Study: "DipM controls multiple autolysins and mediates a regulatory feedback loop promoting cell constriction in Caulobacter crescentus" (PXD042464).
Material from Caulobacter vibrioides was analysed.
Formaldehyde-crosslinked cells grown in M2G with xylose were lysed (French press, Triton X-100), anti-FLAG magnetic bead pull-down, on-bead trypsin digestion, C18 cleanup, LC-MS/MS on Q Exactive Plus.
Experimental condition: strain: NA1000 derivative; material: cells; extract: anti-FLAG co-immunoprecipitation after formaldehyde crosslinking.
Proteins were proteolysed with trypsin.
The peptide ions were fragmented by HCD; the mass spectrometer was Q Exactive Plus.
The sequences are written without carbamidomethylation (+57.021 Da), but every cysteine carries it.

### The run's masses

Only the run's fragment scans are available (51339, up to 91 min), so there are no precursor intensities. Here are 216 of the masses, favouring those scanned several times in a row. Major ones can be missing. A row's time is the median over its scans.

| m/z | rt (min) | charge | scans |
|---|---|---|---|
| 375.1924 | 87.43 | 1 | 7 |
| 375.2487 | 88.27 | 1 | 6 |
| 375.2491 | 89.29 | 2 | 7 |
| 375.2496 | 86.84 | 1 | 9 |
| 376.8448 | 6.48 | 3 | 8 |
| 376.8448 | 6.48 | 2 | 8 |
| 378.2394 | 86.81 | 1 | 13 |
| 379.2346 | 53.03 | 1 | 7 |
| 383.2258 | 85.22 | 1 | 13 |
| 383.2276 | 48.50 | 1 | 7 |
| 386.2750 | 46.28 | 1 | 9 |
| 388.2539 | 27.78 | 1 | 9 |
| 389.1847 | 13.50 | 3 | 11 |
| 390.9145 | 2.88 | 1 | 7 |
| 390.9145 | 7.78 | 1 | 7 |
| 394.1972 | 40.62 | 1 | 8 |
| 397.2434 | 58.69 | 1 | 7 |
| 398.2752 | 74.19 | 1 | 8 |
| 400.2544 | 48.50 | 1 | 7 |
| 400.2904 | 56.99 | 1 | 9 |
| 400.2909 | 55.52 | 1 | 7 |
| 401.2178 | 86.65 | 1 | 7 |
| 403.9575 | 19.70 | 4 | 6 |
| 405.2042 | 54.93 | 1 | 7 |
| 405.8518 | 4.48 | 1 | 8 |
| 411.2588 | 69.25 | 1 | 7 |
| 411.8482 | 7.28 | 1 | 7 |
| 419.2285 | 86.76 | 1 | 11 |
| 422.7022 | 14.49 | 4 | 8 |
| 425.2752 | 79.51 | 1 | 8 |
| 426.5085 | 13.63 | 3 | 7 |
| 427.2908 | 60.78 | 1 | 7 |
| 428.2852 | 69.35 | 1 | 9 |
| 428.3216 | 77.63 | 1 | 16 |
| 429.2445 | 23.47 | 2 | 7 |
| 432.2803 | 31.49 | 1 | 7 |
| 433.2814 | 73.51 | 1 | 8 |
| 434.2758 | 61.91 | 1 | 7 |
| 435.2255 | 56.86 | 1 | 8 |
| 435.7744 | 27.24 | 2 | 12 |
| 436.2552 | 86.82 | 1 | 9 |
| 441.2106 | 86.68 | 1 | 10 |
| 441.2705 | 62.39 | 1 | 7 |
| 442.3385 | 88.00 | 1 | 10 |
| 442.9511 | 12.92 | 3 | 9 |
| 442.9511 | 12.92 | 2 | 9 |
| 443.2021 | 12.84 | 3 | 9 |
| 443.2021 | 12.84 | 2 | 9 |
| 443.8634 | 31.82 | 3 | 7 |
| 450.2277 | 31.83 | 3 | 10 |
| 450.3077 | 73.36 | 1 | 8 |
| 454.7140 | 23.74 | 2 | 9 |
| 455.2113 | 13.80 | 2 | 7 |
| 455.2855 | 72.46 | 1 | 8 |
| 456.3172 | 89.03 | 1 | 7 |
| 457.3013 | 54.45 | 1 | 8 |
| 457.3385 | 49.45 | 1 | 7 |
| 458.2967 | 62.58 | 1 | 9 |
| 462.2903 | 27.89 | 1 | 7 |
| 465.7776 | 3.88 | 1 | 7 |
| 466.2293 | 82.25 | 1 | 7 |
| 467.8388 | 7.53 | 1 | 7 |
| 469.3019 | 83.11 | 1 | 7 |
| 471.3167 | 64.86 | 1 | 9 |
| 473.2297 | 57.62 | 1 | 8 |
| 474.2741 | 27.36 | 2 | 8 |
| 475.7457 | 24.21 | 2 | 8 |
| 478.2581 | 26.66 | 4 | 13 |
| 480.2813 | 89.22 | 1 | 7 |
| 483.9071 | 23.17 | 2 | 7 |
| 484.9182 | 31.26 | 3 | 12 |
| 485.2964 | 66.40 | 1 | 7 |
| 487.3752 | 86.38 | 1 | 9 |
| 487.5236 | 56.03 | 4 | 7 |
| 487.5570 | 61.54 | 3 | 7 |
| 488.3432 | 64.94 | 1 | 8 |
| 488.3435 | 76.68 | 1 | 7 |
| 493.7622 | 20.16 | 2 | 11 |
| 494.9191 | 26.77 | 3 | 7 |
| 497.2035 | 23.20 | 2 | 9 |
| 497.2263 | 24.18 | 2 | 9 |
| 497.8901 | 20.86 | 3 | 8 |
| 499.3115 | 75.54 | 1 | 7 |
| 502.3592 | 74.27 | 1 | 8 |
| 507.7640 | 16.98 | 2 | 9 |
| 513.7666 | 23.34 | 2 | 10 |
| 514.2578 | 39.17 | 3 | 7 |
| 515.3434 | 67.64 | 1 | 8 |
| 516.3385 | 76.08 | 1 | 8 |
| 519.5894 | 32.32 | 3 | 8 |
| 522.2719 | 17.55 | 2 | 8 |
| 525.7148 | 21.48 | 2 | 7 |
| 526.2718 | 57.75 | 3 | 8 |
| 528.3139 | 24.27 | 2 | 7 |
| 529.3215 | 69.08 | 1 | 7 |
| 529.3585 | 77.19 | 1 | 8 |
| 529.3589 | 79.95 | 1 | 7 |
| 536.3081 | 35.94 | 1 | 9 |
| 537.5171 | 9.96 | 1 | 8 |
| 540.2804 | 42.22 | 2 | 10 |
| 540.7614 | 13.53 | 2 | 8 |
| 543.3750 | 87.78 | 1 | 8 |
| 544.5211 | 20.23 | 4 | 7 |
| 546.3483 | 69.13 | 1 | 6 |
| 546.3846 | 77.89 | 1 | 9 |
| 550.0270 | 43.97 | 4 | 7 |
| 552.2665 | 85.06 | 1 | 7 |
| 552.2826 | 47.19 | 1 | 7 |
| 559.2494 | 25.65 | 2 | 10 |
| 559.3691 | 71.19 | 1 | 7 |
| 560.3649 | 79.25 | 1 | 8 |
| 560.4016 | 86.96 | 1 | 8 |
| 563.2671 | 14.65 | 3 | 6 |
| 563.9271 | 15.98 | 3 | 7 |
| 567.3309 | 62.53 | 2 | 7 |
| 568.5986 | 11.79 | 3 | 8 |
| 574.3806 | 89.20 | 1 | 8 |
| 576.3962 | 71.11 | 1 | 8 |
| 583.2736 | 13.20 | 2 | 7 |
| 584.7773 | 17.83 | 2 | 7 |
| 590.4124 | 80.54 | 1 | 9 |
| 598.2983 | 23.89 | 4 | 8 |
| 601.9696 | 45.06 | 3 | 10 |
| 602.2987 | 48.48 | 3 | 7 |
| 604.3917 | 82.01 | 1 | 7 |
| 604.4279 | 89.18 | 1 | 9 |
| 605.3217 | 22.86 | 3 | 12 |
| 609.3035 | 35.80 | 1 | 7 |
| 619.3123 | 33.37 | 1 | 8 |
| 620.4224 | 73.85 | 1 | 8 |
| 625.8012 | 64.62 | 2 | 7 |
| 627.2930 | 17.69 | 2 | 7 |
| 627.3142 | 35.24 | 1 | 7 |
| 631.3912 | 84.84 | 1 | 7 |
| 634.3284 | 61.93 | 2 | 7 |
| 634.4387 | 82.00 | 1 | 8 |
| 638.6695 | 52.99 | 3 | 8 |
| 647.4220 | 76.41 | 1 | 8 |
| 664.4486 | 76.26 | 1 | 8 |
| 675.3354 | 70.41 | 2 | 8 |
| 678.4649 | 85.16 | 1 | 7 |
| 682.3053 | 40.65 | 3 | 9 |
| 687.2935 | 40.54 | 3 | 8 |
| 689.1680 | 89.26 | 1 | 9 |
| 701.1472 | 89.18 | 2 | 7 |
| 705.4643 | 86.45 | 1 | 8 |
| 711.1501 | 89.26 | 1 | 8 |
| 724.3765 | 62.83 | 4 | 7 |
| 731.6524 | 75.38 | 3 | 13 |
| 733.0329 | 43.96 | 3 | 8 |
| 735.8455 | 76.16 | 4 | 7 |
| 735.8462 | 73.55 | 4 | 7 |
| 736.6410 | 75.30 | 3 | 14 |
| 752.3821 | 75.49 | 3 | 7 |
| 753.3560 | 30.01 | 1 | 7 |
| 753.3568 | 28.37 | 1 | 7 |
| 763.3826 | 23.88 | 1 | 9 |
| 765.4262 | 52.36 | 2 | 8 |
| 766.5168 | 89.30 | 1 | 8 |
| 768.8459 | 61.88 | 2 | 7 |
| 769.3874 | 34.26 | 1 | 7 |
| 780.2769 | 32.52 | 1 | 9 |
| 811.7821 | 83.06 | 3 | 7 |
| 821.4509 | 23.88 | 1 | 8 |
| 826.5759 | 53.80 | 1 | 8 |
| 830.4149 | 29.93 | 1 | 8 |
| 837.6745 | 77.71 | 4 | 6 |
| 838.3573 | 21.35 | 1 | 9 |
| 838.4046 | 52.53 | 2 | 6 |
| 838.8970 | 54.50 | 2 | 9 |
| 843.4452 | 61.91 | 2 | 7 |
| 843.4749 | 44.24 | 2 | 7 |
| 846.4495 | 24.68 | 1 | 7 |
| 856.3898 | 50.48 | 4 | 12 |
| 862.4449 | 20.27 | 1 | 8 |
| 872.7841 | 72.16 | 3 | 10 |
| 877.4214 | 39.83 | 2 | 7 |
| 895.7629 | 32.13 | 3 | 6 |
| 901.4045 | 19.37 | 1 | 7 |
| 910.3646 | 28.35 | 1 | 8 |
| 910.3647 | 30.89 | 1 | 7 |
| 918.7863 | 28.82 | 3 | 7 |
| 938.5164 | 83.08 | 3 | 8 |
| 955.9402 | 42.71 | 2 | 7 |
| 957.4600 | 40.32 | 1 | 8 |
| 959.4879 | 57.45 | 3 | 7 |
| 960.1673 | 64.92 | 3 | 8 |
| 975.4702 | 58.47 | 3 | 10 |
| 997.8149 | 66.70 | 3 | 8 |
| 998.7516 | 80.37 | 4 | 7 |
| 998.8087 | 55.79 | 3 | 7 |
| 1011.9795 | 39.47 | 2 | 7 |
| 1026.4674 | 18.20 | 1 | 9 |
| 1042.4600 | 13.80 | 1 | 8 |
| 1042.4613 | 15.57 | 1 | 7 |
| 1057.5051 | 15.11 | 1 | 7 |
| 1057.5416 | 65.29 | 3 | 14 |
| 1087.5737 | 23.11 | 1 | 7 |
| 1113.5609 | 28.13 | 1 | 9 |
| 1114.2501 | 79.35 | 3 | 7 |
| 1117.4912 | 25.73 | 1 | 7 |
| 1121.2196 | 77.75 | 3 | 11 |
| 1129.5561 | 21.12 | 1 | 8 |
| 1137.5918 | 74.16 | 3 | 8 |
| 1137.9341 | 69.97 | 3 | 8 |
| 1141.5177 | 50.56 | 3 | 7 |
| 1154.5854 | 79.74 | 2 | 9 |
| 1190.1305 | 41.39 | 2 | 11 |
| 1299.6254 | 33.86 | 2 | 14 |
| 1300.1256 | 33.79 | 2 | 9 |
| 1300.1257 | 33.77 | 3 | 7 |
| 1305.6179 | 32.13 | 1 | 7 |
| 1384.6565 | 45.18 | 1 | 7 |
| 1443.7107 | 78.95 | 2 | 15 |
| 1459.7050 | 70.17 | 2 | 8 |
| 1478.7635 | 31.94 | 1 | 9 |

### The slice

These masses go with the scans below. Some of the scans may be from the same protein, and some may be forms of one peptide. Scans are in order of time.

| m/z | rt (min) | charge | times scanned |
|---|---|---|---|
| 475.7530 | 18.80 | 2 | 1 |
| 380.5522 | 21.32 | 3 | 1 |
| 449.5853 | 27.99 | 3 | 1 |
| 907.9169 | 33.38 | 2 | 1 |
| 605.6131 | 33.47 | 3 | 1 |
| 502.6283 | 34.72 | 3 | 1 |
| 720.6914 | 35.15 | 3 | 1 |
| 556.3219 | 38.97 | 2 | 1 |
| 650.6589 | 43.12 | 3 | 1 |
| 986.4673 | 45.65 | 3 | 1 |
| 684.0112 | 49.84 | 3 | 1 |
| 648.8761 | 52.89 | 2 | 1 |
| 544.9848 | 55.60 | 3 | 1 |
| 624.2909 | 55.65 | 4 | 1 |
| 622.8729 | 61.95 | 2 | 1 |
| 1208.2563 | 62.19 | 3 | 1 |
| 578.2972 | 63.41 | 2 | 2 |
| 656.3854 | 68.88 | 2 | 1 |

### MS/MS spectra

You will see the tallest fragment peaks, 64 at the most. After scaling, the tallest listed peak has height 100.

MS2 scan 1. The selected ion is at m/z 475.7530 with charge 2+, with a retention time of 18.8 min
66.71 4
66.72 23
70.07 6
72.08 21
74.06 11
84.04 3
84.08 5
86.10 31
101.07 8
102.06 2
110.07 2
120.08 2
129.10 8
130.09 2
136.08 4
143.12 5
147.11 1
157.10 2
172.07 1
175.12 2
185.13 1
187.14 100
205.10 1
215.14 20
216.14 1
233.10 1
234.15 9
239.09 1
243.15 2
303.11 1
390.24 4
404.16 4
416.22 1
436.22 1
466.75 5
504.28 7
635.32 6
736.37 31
Fragment annotation: {"147.11": "y1", "234.15": "y2", "390.24": "y4", "504.28": "y5", "635.32": "y6", "736.37": "y7", "215.14": "b2", "129.10": "y1-H2O", "130.09": "y1-NH3", "74.06": "a1", "187.14": "a2", "466.75": "precursor-H2O²⁺", "157.10": "internal-GV", "172.07": "internal-NG", "205.10": "internal-TM-CO", "233.10": "internal-TM", "303.11": "internal-MNG", "404.16": "internal-TMNG", "72.08": "immonium V", "84.08": "immonium K-NH3", "86.10": "immonium L/I", "216.14": "b2 iso1"}
Proposed sequence: TLTMNGVSK
How sure: very high
Other contenders: nothing close

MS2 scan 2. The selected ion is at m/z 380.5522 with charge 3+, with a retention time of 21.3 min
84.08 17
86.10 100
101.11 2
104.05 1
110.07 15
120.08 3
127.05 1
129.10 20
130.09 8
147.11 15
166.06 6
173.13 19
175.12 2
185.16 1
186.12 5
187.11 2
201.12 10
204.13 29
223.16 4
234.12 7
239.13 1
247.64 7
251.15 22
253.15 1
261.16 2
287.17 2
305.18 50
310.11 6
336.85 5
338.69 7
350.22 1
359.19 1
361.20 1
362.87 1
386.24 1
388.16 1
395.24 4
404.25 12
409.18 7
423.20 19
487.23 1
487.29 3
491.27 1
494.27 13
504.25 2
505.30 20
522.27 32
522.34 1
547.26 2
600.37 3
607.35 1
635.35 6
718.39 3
Fragment annotation: {"147.11": "y1", "204.13": "y2", "305.18": "y3", "404.25": "y4", "505.30": "y5", "253.15": "y5²⁺", "251.15": "b2", "423.20": "b4", "522.27": "b5", "635.35": "b6", "129.10": "y1-H2O", "130.09": "y1-NH3", "186.12": "y2-H2O", "187.11": "y2-NH3", "287.17": "y3-H2O", "386.24": "y4-H2O", "487.29": "y5-H2O", "600.37": "y6-H2O", "350.22": "y7-H2O²⁺", "504.25": "b5-H2O", "718.39": "b7-H2O", "223.16": "a2", "494.27": "a5", "607.35": "a6", "173.13": "internal-TV-CO", "201.12": "internal-TV", "310.11": "internal-HGD", "359.19": "internal-TVTG", "409.18": "internal-HGDV", "84.08": "immonium K-NH3", "86.10": "immonium L/I", "101.11": "immonium K", "110.07": "immonium H"}
Proposed sequence: LHGDVLTVTGK
How sure: very high
Other contenders: nothing close

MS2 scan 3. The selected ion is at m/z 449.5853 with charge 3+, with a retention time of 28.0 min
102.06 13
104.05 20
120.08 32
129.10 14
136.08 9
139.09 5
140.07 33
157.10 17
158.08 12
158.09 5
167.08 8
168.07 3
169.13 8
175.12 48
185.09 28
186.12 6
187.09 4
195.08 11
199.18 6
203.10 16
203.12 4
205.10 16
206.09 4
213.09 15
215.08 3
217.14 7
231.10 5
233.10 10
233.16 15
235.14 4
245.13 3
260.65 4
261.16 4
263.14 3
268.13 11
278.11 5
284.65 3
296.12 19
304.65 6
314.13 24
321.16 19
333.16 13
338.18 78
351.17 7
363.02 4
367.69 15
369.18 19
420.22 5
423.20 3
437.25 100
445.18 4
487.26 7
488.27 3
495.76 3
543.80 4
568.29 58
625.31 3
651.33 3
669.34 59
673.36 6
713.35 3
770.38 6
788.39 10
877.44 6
Fragment annotation: {"175.12": "y1", "673.36": "y6", "788.39": "y7", "487.26": "y9²⁺", "543.80": "y10²⁺", "261.16": "b2", "158.09": "y1-NH3", "770.38": "y7-H2O", "233.16": "a2", "120.08": "immonium F"}
Proposed sequence: FLIGKDGQVVDR
How sure: very high
Other contenders: nothing close

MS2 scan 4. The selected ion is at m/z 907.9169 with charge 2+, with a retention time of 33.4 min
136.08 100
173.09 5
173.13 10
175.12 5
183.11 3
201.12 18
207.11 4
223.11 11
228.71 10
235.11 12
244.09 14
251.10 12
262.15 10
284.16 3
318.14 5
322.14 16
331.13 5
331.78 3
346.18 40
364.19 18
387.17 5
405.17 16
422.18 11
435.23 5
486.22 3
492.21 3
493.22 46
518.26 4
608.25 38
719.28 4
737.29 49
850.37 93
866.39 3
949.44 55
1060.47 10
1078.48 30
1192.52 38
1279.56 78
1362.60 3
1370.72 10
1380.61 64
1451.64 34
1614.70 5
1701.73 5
Fragment annotation: {"175.12": "y1", "262.15": "y2", "422.18": "y3", "493.22": "y4", "608.25": "y5", "737.29": "y6", "850.37": "y7", "949.44": "y8", "1078.48": "y9", "1192.52": "y10", "1279.56": "y11", "1380.61": "y12", "1451.64": "y13", "1614.70": "y14", "1701.73": "y15", "201.12": "b2", "364.19": "b3", "435.23": "b4", "866.39": "b8", "719.28": "y6-H2O", "1060.47": "y9-H2O", "1362.60": "y12-H2O", "183.11": "b2-H2O", "346.18": "b3-H2O", "518.26": "b5-H2O", "173.13": "a2", "173.09": "internal-AT", "207.11": "internal-YA-CO", "223.11": "internal-SY-CO", "235.11": "internal-YA", "244.09": "internal-NE", "251.10": "internal-SY", "322.14": "internal-SYA", "331.13": "internal-SNE", "136.08": "immonium Y"}
Proposed sequence: ISYATSNEVLEDACSR
How sure: very high
Other contenders: nothing close

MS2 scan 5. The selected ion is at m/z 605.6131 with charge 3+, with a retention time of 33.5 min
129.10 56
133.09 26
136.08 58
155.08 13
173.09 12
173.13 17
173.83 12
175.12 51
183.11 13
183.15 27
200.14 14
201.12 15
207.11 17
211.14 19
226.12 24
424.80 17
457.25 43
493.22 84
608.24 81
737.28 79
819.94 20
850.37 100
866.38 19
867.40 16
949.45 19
Same neutral mass as scan 4, in a different charge state and at about the same time. The peaks in common include that scan's b2, b8, y1, y4, y5, y6, y7 and y8.
Fragment annotation: {"175.12": "y1", "493.22": "y4", "608.24": "y5", "737.28": "y6", "850.37": "y7", "949.45": "y8", "201.12": "b2", "866.38": "b8", "183.11": "b2-H2O", "173.13": "a2", "155.08": "internal-AT-H2O", "173.09": "internal-AT", "136.08": "immonium Y"}
Proposed sequence: ISYATSNEVLEDACSR
How sure: high
Other contenders: nothing close

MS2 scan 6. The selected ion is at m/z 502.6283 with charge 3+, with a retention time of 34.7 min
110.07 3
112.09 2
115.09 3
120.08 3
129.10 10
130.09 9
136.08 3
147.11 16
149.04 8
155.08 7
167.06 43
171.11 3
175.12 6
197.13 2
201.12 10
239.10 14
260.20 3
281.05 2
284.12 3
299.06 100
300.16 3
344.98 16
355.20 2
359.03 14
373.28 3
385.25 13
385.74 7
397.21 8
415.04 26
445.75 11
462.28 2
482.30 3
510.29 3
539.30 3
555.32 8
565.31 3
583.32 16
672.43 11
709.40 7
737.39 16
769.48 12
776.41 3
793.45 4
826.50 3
Fragment annotation: {"147.11": "y1", "260.20": "y2", "373.28": "y3", "672.43": "y6", "769.48": "y7", "385.25": "y7²⁺", "826.50": "y8", "462.28": "y9²⁺", "583.32": "b5", "737.39": "b7", "129.10": "y1-H2O", "130.09": "y1-NH3", "565.31": "b5-H2O", "201.12": "a2", "555.32": "a5", "709.40": "a7", "284.12": "internal-PGE", "300.16": "internal-GEI", "397.21": "internal-PGEI", "510.29": "internal-PGEIL", "112.09": "immonium R-NH3"}
Proposed sequence: LDRPTPGPGEILIK
How sure: very high
Other contenders: nothing close

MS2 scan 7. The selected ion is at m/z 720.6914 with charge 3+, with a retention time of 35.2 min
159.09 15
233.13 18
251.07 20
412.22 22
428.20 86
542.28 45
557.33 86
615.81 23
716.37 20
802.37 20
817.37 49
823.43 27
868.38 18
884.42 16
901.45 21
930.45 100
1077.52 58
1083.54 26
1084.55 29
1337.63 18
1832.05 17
Fragment annotation: {"557.33": "y5", "823.43": "y7", "412.22": "y7²⁺", "1083.54": "y9", "542.28": "y9²⁺", "615.81": "y10²⁺", "817.37": "b7", "930.45": "b8", "1077.52": "b9", "1337.63": "b11", "802.37": "b13²⁺", "1084.55": "y9 iso1"}
Proposed sequence: ETSDREVIFPYHEPLAEK
How sure: high
Other contenders: nothing close

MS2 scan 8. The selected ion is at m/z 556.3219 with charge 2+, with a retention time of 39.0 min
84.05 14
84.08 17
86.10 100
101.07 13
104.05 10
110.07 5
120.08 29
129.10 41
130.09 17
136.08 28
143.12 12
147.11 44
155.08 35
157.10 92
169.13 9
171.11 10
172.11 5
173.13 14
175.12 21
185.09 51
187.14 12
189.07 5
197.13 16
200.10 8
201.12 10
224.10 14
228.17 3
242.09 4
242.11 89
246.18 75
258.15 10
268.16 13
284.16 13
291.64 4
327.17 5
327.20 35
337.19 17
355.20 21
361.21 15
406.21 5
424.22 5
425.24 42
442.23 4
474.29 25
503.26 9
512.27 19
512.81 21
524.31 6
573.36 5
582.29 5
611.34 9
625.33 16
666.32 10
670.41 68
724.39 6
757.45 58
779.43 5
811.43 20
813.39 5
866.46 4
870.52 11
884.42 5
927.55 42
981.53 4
Fragment annotation: {"147.11": "y1", "246.18": "y2", "361.21": "y3", "474.29": "y4", "573.36": "y5", "670.41": "y6", "757.45": "y7", "870.52": "y8", "927.55": "y9", "512.81": "y10²⁺", "185.09": "b2", "242.11": "b3", "355.20": "b4", "442.23": "b5", "866.46": "b9", "129.10": "y1-H2O", "130.09": "y1-NH3", "228.17": "y2-H2O", "327.20": "y6-NH3²⁺", "224.10": "b3-H2O", "337.19": "b4-H2O", "424.22": "b5-H2O", "157.10": "a2", "143.12": "internal-GL-CO", "155.08": "internal-PG", "169.13": "internal-PV-CO", "171.11": "internal-GL", "173.13": "internal-LS-CO", "197.13": "internal-PV", "201.12": "internal-LS", "258.15": "internal-GLS", "268.16": "internal-PGL", "284.16": "internal-SPV", "425.24": "internal-PVLD", "524.31": "internal-PVLDV", "84.08": "immonium K-NH3", "86.10": "immonium L/I"}
Proposed sequence: SPGLSPVLDVK
How sure: very high
Other contenders: nothing close

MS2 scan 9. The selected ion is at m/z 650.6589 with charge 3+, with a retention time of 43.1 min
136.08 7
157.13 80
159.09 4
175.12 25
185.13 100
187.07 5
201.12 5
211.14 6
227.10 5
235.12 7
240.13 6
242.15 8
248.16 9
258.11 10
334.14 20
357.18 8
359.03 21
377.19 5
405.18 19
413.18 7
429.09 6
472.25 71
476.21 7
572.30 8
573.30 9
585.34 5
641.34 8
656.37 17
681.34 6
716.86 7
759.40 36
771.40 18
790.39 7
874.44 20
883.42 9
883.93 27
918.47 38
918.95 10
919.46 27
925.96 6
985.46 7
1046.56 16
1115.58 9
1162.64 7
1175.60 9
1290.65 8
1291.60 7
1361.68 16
Fragment annotation: {"175.12": "y1", "472.25": "y4", "585.34": "y5", "656.37": "y6", "771.40": "y7", "918.47": "y8", "1046.56": "y9", "1175.60": "y10", "1361.68": "y12", "681.34": "y12²⁺", "716.86": "y13²⁺", "790.39": "y14²⁺", "883.42": "y16²⁺", "918.95": "y17²⁺", "185.13": "b2", "157.13": "a2", "187.07": "internal-AD", "211.14": "internal-LP", "258.11": "internal-AAD", "334.14": "internal-ADF", "405.18": "internal-AADF"}
Proposed sequence: LAADFAADEKFDALPAER
How sure: very high
Other contenders: nothing close

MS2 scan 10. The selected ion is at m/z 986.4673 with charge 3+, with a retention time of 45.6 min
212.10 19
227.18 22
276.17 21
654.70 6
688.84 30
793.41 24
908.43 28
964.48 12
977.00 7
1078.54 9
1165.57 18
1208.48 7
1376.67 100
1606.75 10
Fragment annotation: {"276.17": "y2", "793.41": "y7", "908.43": "y8", "1078.54": "y10", "1165.57": "y11", "1376.67": "y13", "688.84": "y13²⁺", "1606.75": "y15", "227.18": "b2", "212.10": "internal-PN"}
Proposed sequence: IISGEDKMCFAVTEPNSGLDTSSLETR
How sure: high
Other contenders: nothing close

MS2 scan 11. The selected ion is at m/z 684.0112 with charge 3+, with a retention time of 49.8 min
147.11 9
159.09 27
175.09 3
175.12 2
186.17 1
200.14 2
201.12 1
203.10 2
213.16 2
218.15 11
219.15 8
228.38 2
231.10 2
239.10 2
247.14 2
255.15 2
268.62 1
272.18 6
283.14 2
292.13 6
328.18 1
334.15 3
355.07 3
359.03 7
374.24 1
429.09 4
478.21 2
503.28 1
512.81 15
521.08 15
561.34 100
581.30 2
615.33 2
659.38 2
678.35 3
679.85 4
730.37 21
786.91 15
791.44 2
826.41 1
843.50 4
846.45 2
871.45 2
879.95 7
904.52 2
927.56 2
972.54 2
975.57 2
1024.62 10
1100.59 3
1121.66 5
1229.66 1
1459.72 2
Fragment annotation: {"147.11": "y1", "218.15": "y2", "374.24": "y4", "503.28": "y5", "659.38": "y6", "843.50": "y8", "972.54": "y9", "1100.59": "y10", "1229.66": "y11", "615.33": "y11²⁺", "679.85": "y12²⁺", "1459.72": "y13", "730.37": "y13²⁺", "786.91": "y14²⁺", "879.95": "y15²⁺", "292.13": "b3", "478.21": "b4", "200.14": "y2-H2O", "201.12": "y2-NH3", "871.45": "y15-NH3²⁺", "159.09": "immonium W"}
Proposed sequence: SGFWLTEEQEAIREGVAK
How sure: very high
Other contenders: nothing close

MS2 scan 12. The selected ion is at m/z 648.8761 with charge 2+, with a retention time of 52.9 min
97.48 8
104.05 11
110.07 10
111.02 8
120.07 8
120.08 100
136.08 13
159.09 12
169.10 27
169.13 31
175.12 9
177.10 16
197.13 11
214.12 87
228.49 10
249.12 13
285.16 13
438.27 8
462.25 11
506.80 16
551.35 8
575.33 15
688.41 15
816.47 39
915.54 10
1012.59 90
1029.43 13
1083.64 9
Fragment annotation: {"175.12": "y1", "462.25": "y3", "575.33": "y4", "688.41": "y5", "816.47": "y6", "915.54": "y7", "1012.59": "y8", "506.80": "y8²⁺", "1083.64": "y9", "214.12": "b2", "285.16": "b3", "169.10": "internal-AP", "169.13": "internal-PV-CO", "197.13": "internal-PV", "438.27": "internal-PVQL", "159.09": "immonium W"}
Proposed sequence: VNAPVQLIWTR
How sure: very high
Other contenders: nothing close

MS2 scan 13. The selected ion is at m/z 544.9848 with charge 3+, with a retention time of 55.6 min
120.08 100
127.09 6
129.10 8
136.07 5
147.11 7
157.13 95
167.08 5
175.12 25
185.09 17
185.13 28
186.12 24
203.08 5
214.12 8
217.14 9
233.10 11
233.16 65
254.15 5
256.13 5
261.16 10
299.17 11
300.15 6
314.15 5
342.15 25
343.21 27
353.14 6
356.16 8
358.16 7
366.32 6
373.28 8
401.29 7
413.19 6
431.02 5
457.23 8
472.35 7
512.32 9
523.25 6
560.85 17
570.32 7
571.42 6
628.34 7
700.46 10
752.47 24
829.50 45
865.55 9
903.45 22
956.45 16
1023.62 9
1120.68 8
Fragment annotation: {"175.12": "y1", "401.29": "y3", "752.47": "y6", "865.55": "y7", "1023.62": "y9", "512.32": "y9²⁺", "1120.68": "y10", "560.85": "y10²⁺", "185.13": "b2", "299.17": "b3", "261.16": "y4-NH3²⁺", "157.13": "a2", "256.13": "internal-PSA"}
Proposed sequence: ALNVDPSAITIHLIR
How sure: very high
Other contenders: nothing close
Probably co-isolated: FLEEVVLLK, 2+, precursor 545.33. Ions: y1 147.11, y3 373.28, y4 472.35, y6 700.46, y7 829.50

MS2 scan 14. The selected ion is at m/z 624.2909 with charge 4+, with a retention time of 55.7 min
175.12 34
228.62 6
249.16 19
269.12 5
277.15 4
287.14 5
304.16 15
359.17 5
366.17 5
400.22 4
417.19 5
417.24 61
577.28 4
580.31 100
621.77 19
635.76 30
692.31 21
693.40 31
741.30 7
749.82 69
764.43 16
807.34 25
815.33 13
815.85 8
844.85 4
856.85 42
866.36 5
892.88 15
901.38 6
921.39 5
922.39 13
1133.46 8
Fragment annotation: {"175.12": "y1", "304.16": "y2", "417.24": "y3", "580.31": "y4", "693.40": "y5", "764.43": "y6", "359.17": "b3", "692.31": "b5", "807.34": "b6", "921.39": "b7", "1133.46": "b9", "635.76": "b10²⁺", "749.82": "b12²⁺", "815.33": "b13²⁺", "901.38": "b15²⁺", "287.14": "y2-NH3", "400.22": "y3-NH3", "741.30": "b12-NH3²⁺", "856.85": "b14-H2O²⁺", "892.88": "b15-NH3²⁺", "249.16": "internal-LY-CO", "277.15": "internal-LY", "366.17": "internal-DHI"}
Proposed sequence: SRDWFDNPDHIDMTALYLER
How sure: very high
Other contenders: nothing close

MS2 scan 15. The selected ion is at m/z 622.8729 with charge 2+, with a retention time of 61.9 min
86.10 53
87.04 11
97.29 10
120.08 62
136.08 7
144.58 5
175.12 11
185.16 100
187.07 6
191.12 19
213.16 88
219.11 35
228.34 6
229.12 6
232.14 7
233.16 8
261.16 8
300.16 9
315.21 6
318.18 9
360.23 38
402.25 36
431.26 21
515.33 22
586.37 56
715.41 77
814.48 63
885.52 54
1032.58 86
Fragment annotation: {"175.12": "y1", "232.14": "y2", "402.25": "y4", "515.33": "y5", "586.37": "y6", "715.41": "y7", "814.48": "y8", "885.52": "y9", "1032.58": "y10", "213.16": "b2", "360.23": "b3", "431.26": "b4", "185.16": "a2", "191.12": "internal-FA-CO", "219.11": "internal-FA", "229.12": "internal-VE", "233.16": "internal-LF-CO", "261.16": "internal-LF", "300.16": "internal-AVE", "318.18": "internal-FAV", "86.10": "immonium L/I", "120.08": "immonium F"}
Proposed sequence: VLFAVEAIGLGR
How sure: very high
Other contenders: nothing close

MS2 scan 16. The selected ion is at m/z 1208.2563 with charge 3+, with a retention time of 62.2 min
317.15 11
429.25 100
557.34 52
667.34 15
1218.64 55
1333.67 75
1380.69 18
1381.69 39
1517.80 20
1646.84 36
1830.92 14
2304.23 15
Fragment annotation: {"429.25": "y4", "557.34": "y5", "1218.64": "y11", "1333.67": "y12", "667.34": "y12²⁺", "1517.80": "y14", "1646.84": "y15", "1380.69": "y25²⁺", "317.15": "internal-SQT"}
Proposed sequence: MISQTTSNPCSISQWAALEALN(deam)GTQDFIKPNAK
How sure: low
Other contenders: nothing close

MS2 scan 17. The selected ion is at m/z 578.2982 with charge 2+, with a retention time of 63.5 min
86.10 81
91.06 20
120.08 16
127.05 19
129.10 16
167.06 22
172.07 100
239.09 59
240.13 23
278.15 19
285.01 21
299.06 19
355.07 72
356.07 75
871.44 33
Fragment annotation: {"278.15": "y2", "871.44": "y7", "172.07": "b2", "129.10": "y1-H2O", "86.10": "immonium L/I", "120.08": "immonium F"}
Proposed sequence: GNLFDFAIMK
How sure: high
Other contenders: nothing close

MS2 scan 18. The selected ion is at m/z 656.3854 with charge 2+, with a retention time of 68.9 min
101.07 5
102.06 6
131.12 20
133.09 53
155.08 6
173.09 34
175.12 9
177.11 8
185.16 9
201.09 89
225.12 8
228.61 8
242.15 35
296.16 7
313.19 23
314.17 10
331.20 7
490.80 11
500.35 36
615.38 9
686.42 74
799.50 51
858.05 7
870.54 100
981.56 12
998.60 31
Fragment annotation: {"175.12": "y1", "500.35": "y4", "615.38": "y5", "686.42": "y6", "799.50": "y7", "870.54": "y8", "998.60": "y9", "201.09": "b2", "314.17": "b3", "981.56": "y9-NH3", "490.80": "y9-H2O²⁺", "296.16": "b3-H2O", "173.09": "a2", "242.15": "internal-LQ", "313.19": "internal-LQA", "101.07": "immonium Q", "102.06": "immonium E"}
Proposed sequence: AELQAIADVLLR
How sure: very high
Other contenders: nothing close

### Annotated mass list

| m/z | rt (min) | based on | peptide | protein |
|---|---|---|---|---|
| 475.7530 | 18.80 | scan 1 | TLTMNGVSK | Aminotransferase (A0A0H3C8I0) |
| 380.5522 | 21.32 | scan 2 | LHGDVLTVTGK | xylD |
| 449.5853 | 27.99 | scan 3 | FLIGKDGQVVDR | Glutathione peroxidase (A0A0H3C8V1) |
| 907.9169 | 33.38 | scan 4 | ISYATSNEVLEDACSR | Aminotransferase (A0A0H3C8I0) |
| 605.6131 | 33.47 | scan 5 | ISYATSNEVLEDACSR | Aminotransferase (A0A0H3C8I0) |
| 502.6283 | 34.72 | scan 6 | LDRPTPGPGEILIK | NAD(P)H quinone oxidoreductase, PIG3 family (A0A0H3CBI0) |
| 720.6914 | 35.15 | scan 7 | ETSDREVIFPYHEPLAEK | xylD |
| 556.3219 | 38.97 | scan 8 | SPGLSPVLDVK | rsfS |
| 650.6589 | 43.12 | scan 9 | LAADFAADEKFDALPAER | miaB |
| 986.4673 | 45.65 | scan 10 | IISGEDKMCFAVTEPNSGLDTSSLETR | Acyl-CoA dehydrogenase (A0A0H3CC12) |
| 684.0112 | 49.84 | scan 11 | SGFWLTEEQEAIREGVAK | Acyl-CoA dehydrogenase (A0A0H3CC12) |
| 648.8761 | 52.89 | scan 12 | VNAPVQLIWTR | Membrane-bound aldehyde dehydrogenase, large subunit (A0A0H3CA84) |
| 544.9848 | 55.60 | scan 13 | ALNVDPSAITIHLIR | Membrane-bound aldehyde dehydrogenase, large subunit (A0A0H3CA84) |
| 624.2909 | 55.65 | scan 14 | SRDWFDNPDHIDMTALYLER | xylD |
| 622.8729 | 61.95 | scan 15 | VLFAVEAIGLGR | Acyl-CoA dehydrogenase (A0A0H3CC12) |
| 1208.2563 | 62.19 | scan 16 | MISQTTSNPCSISQWAALEALN(deam)GTQDFIKPNAK (uncertain) | Aminotransferase (A0A0H3C8I0), if the peptide is right |
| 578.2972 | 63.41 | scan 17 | GNLFDFAIMK | xylD |
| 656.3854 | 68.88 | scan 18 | AELQAIADVLLR | Aminotransferase (A0A0H3C8I0) |

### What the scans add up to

- Scans 1, 4, 5 and 18: 3 peptides of Aminotransferase (CCNA_01603, A0A0H3C8I0). These scans cover residues 184-195, 231-239 and 376-391 of its 400 residues. Scan 16 may belong here too.
- Scans 2, 7, 14 and 17: 4 peptides of D-xylonate dehydratase (xylD, Q9A9Z2). These scans cover residues 15-34, 346-356, 366-383 and 391-400 of its 595 residues.
- Scans 10, 11 and 15: 3 peptides of Acyl-CoA dehydrogenase (CCNA_02413, A0A0H3CC12). These scans cover residues 2-19, 116-142 and 247-258 of its 387 residues.
- Scans 12 and 13: 2 peptides of Membrane-bound aldehyde dehydrogenase, large subunit (CCNA_02352, A0A0H3CA84). These scans cover residues 380-394 and 418-428 of its 724 residues.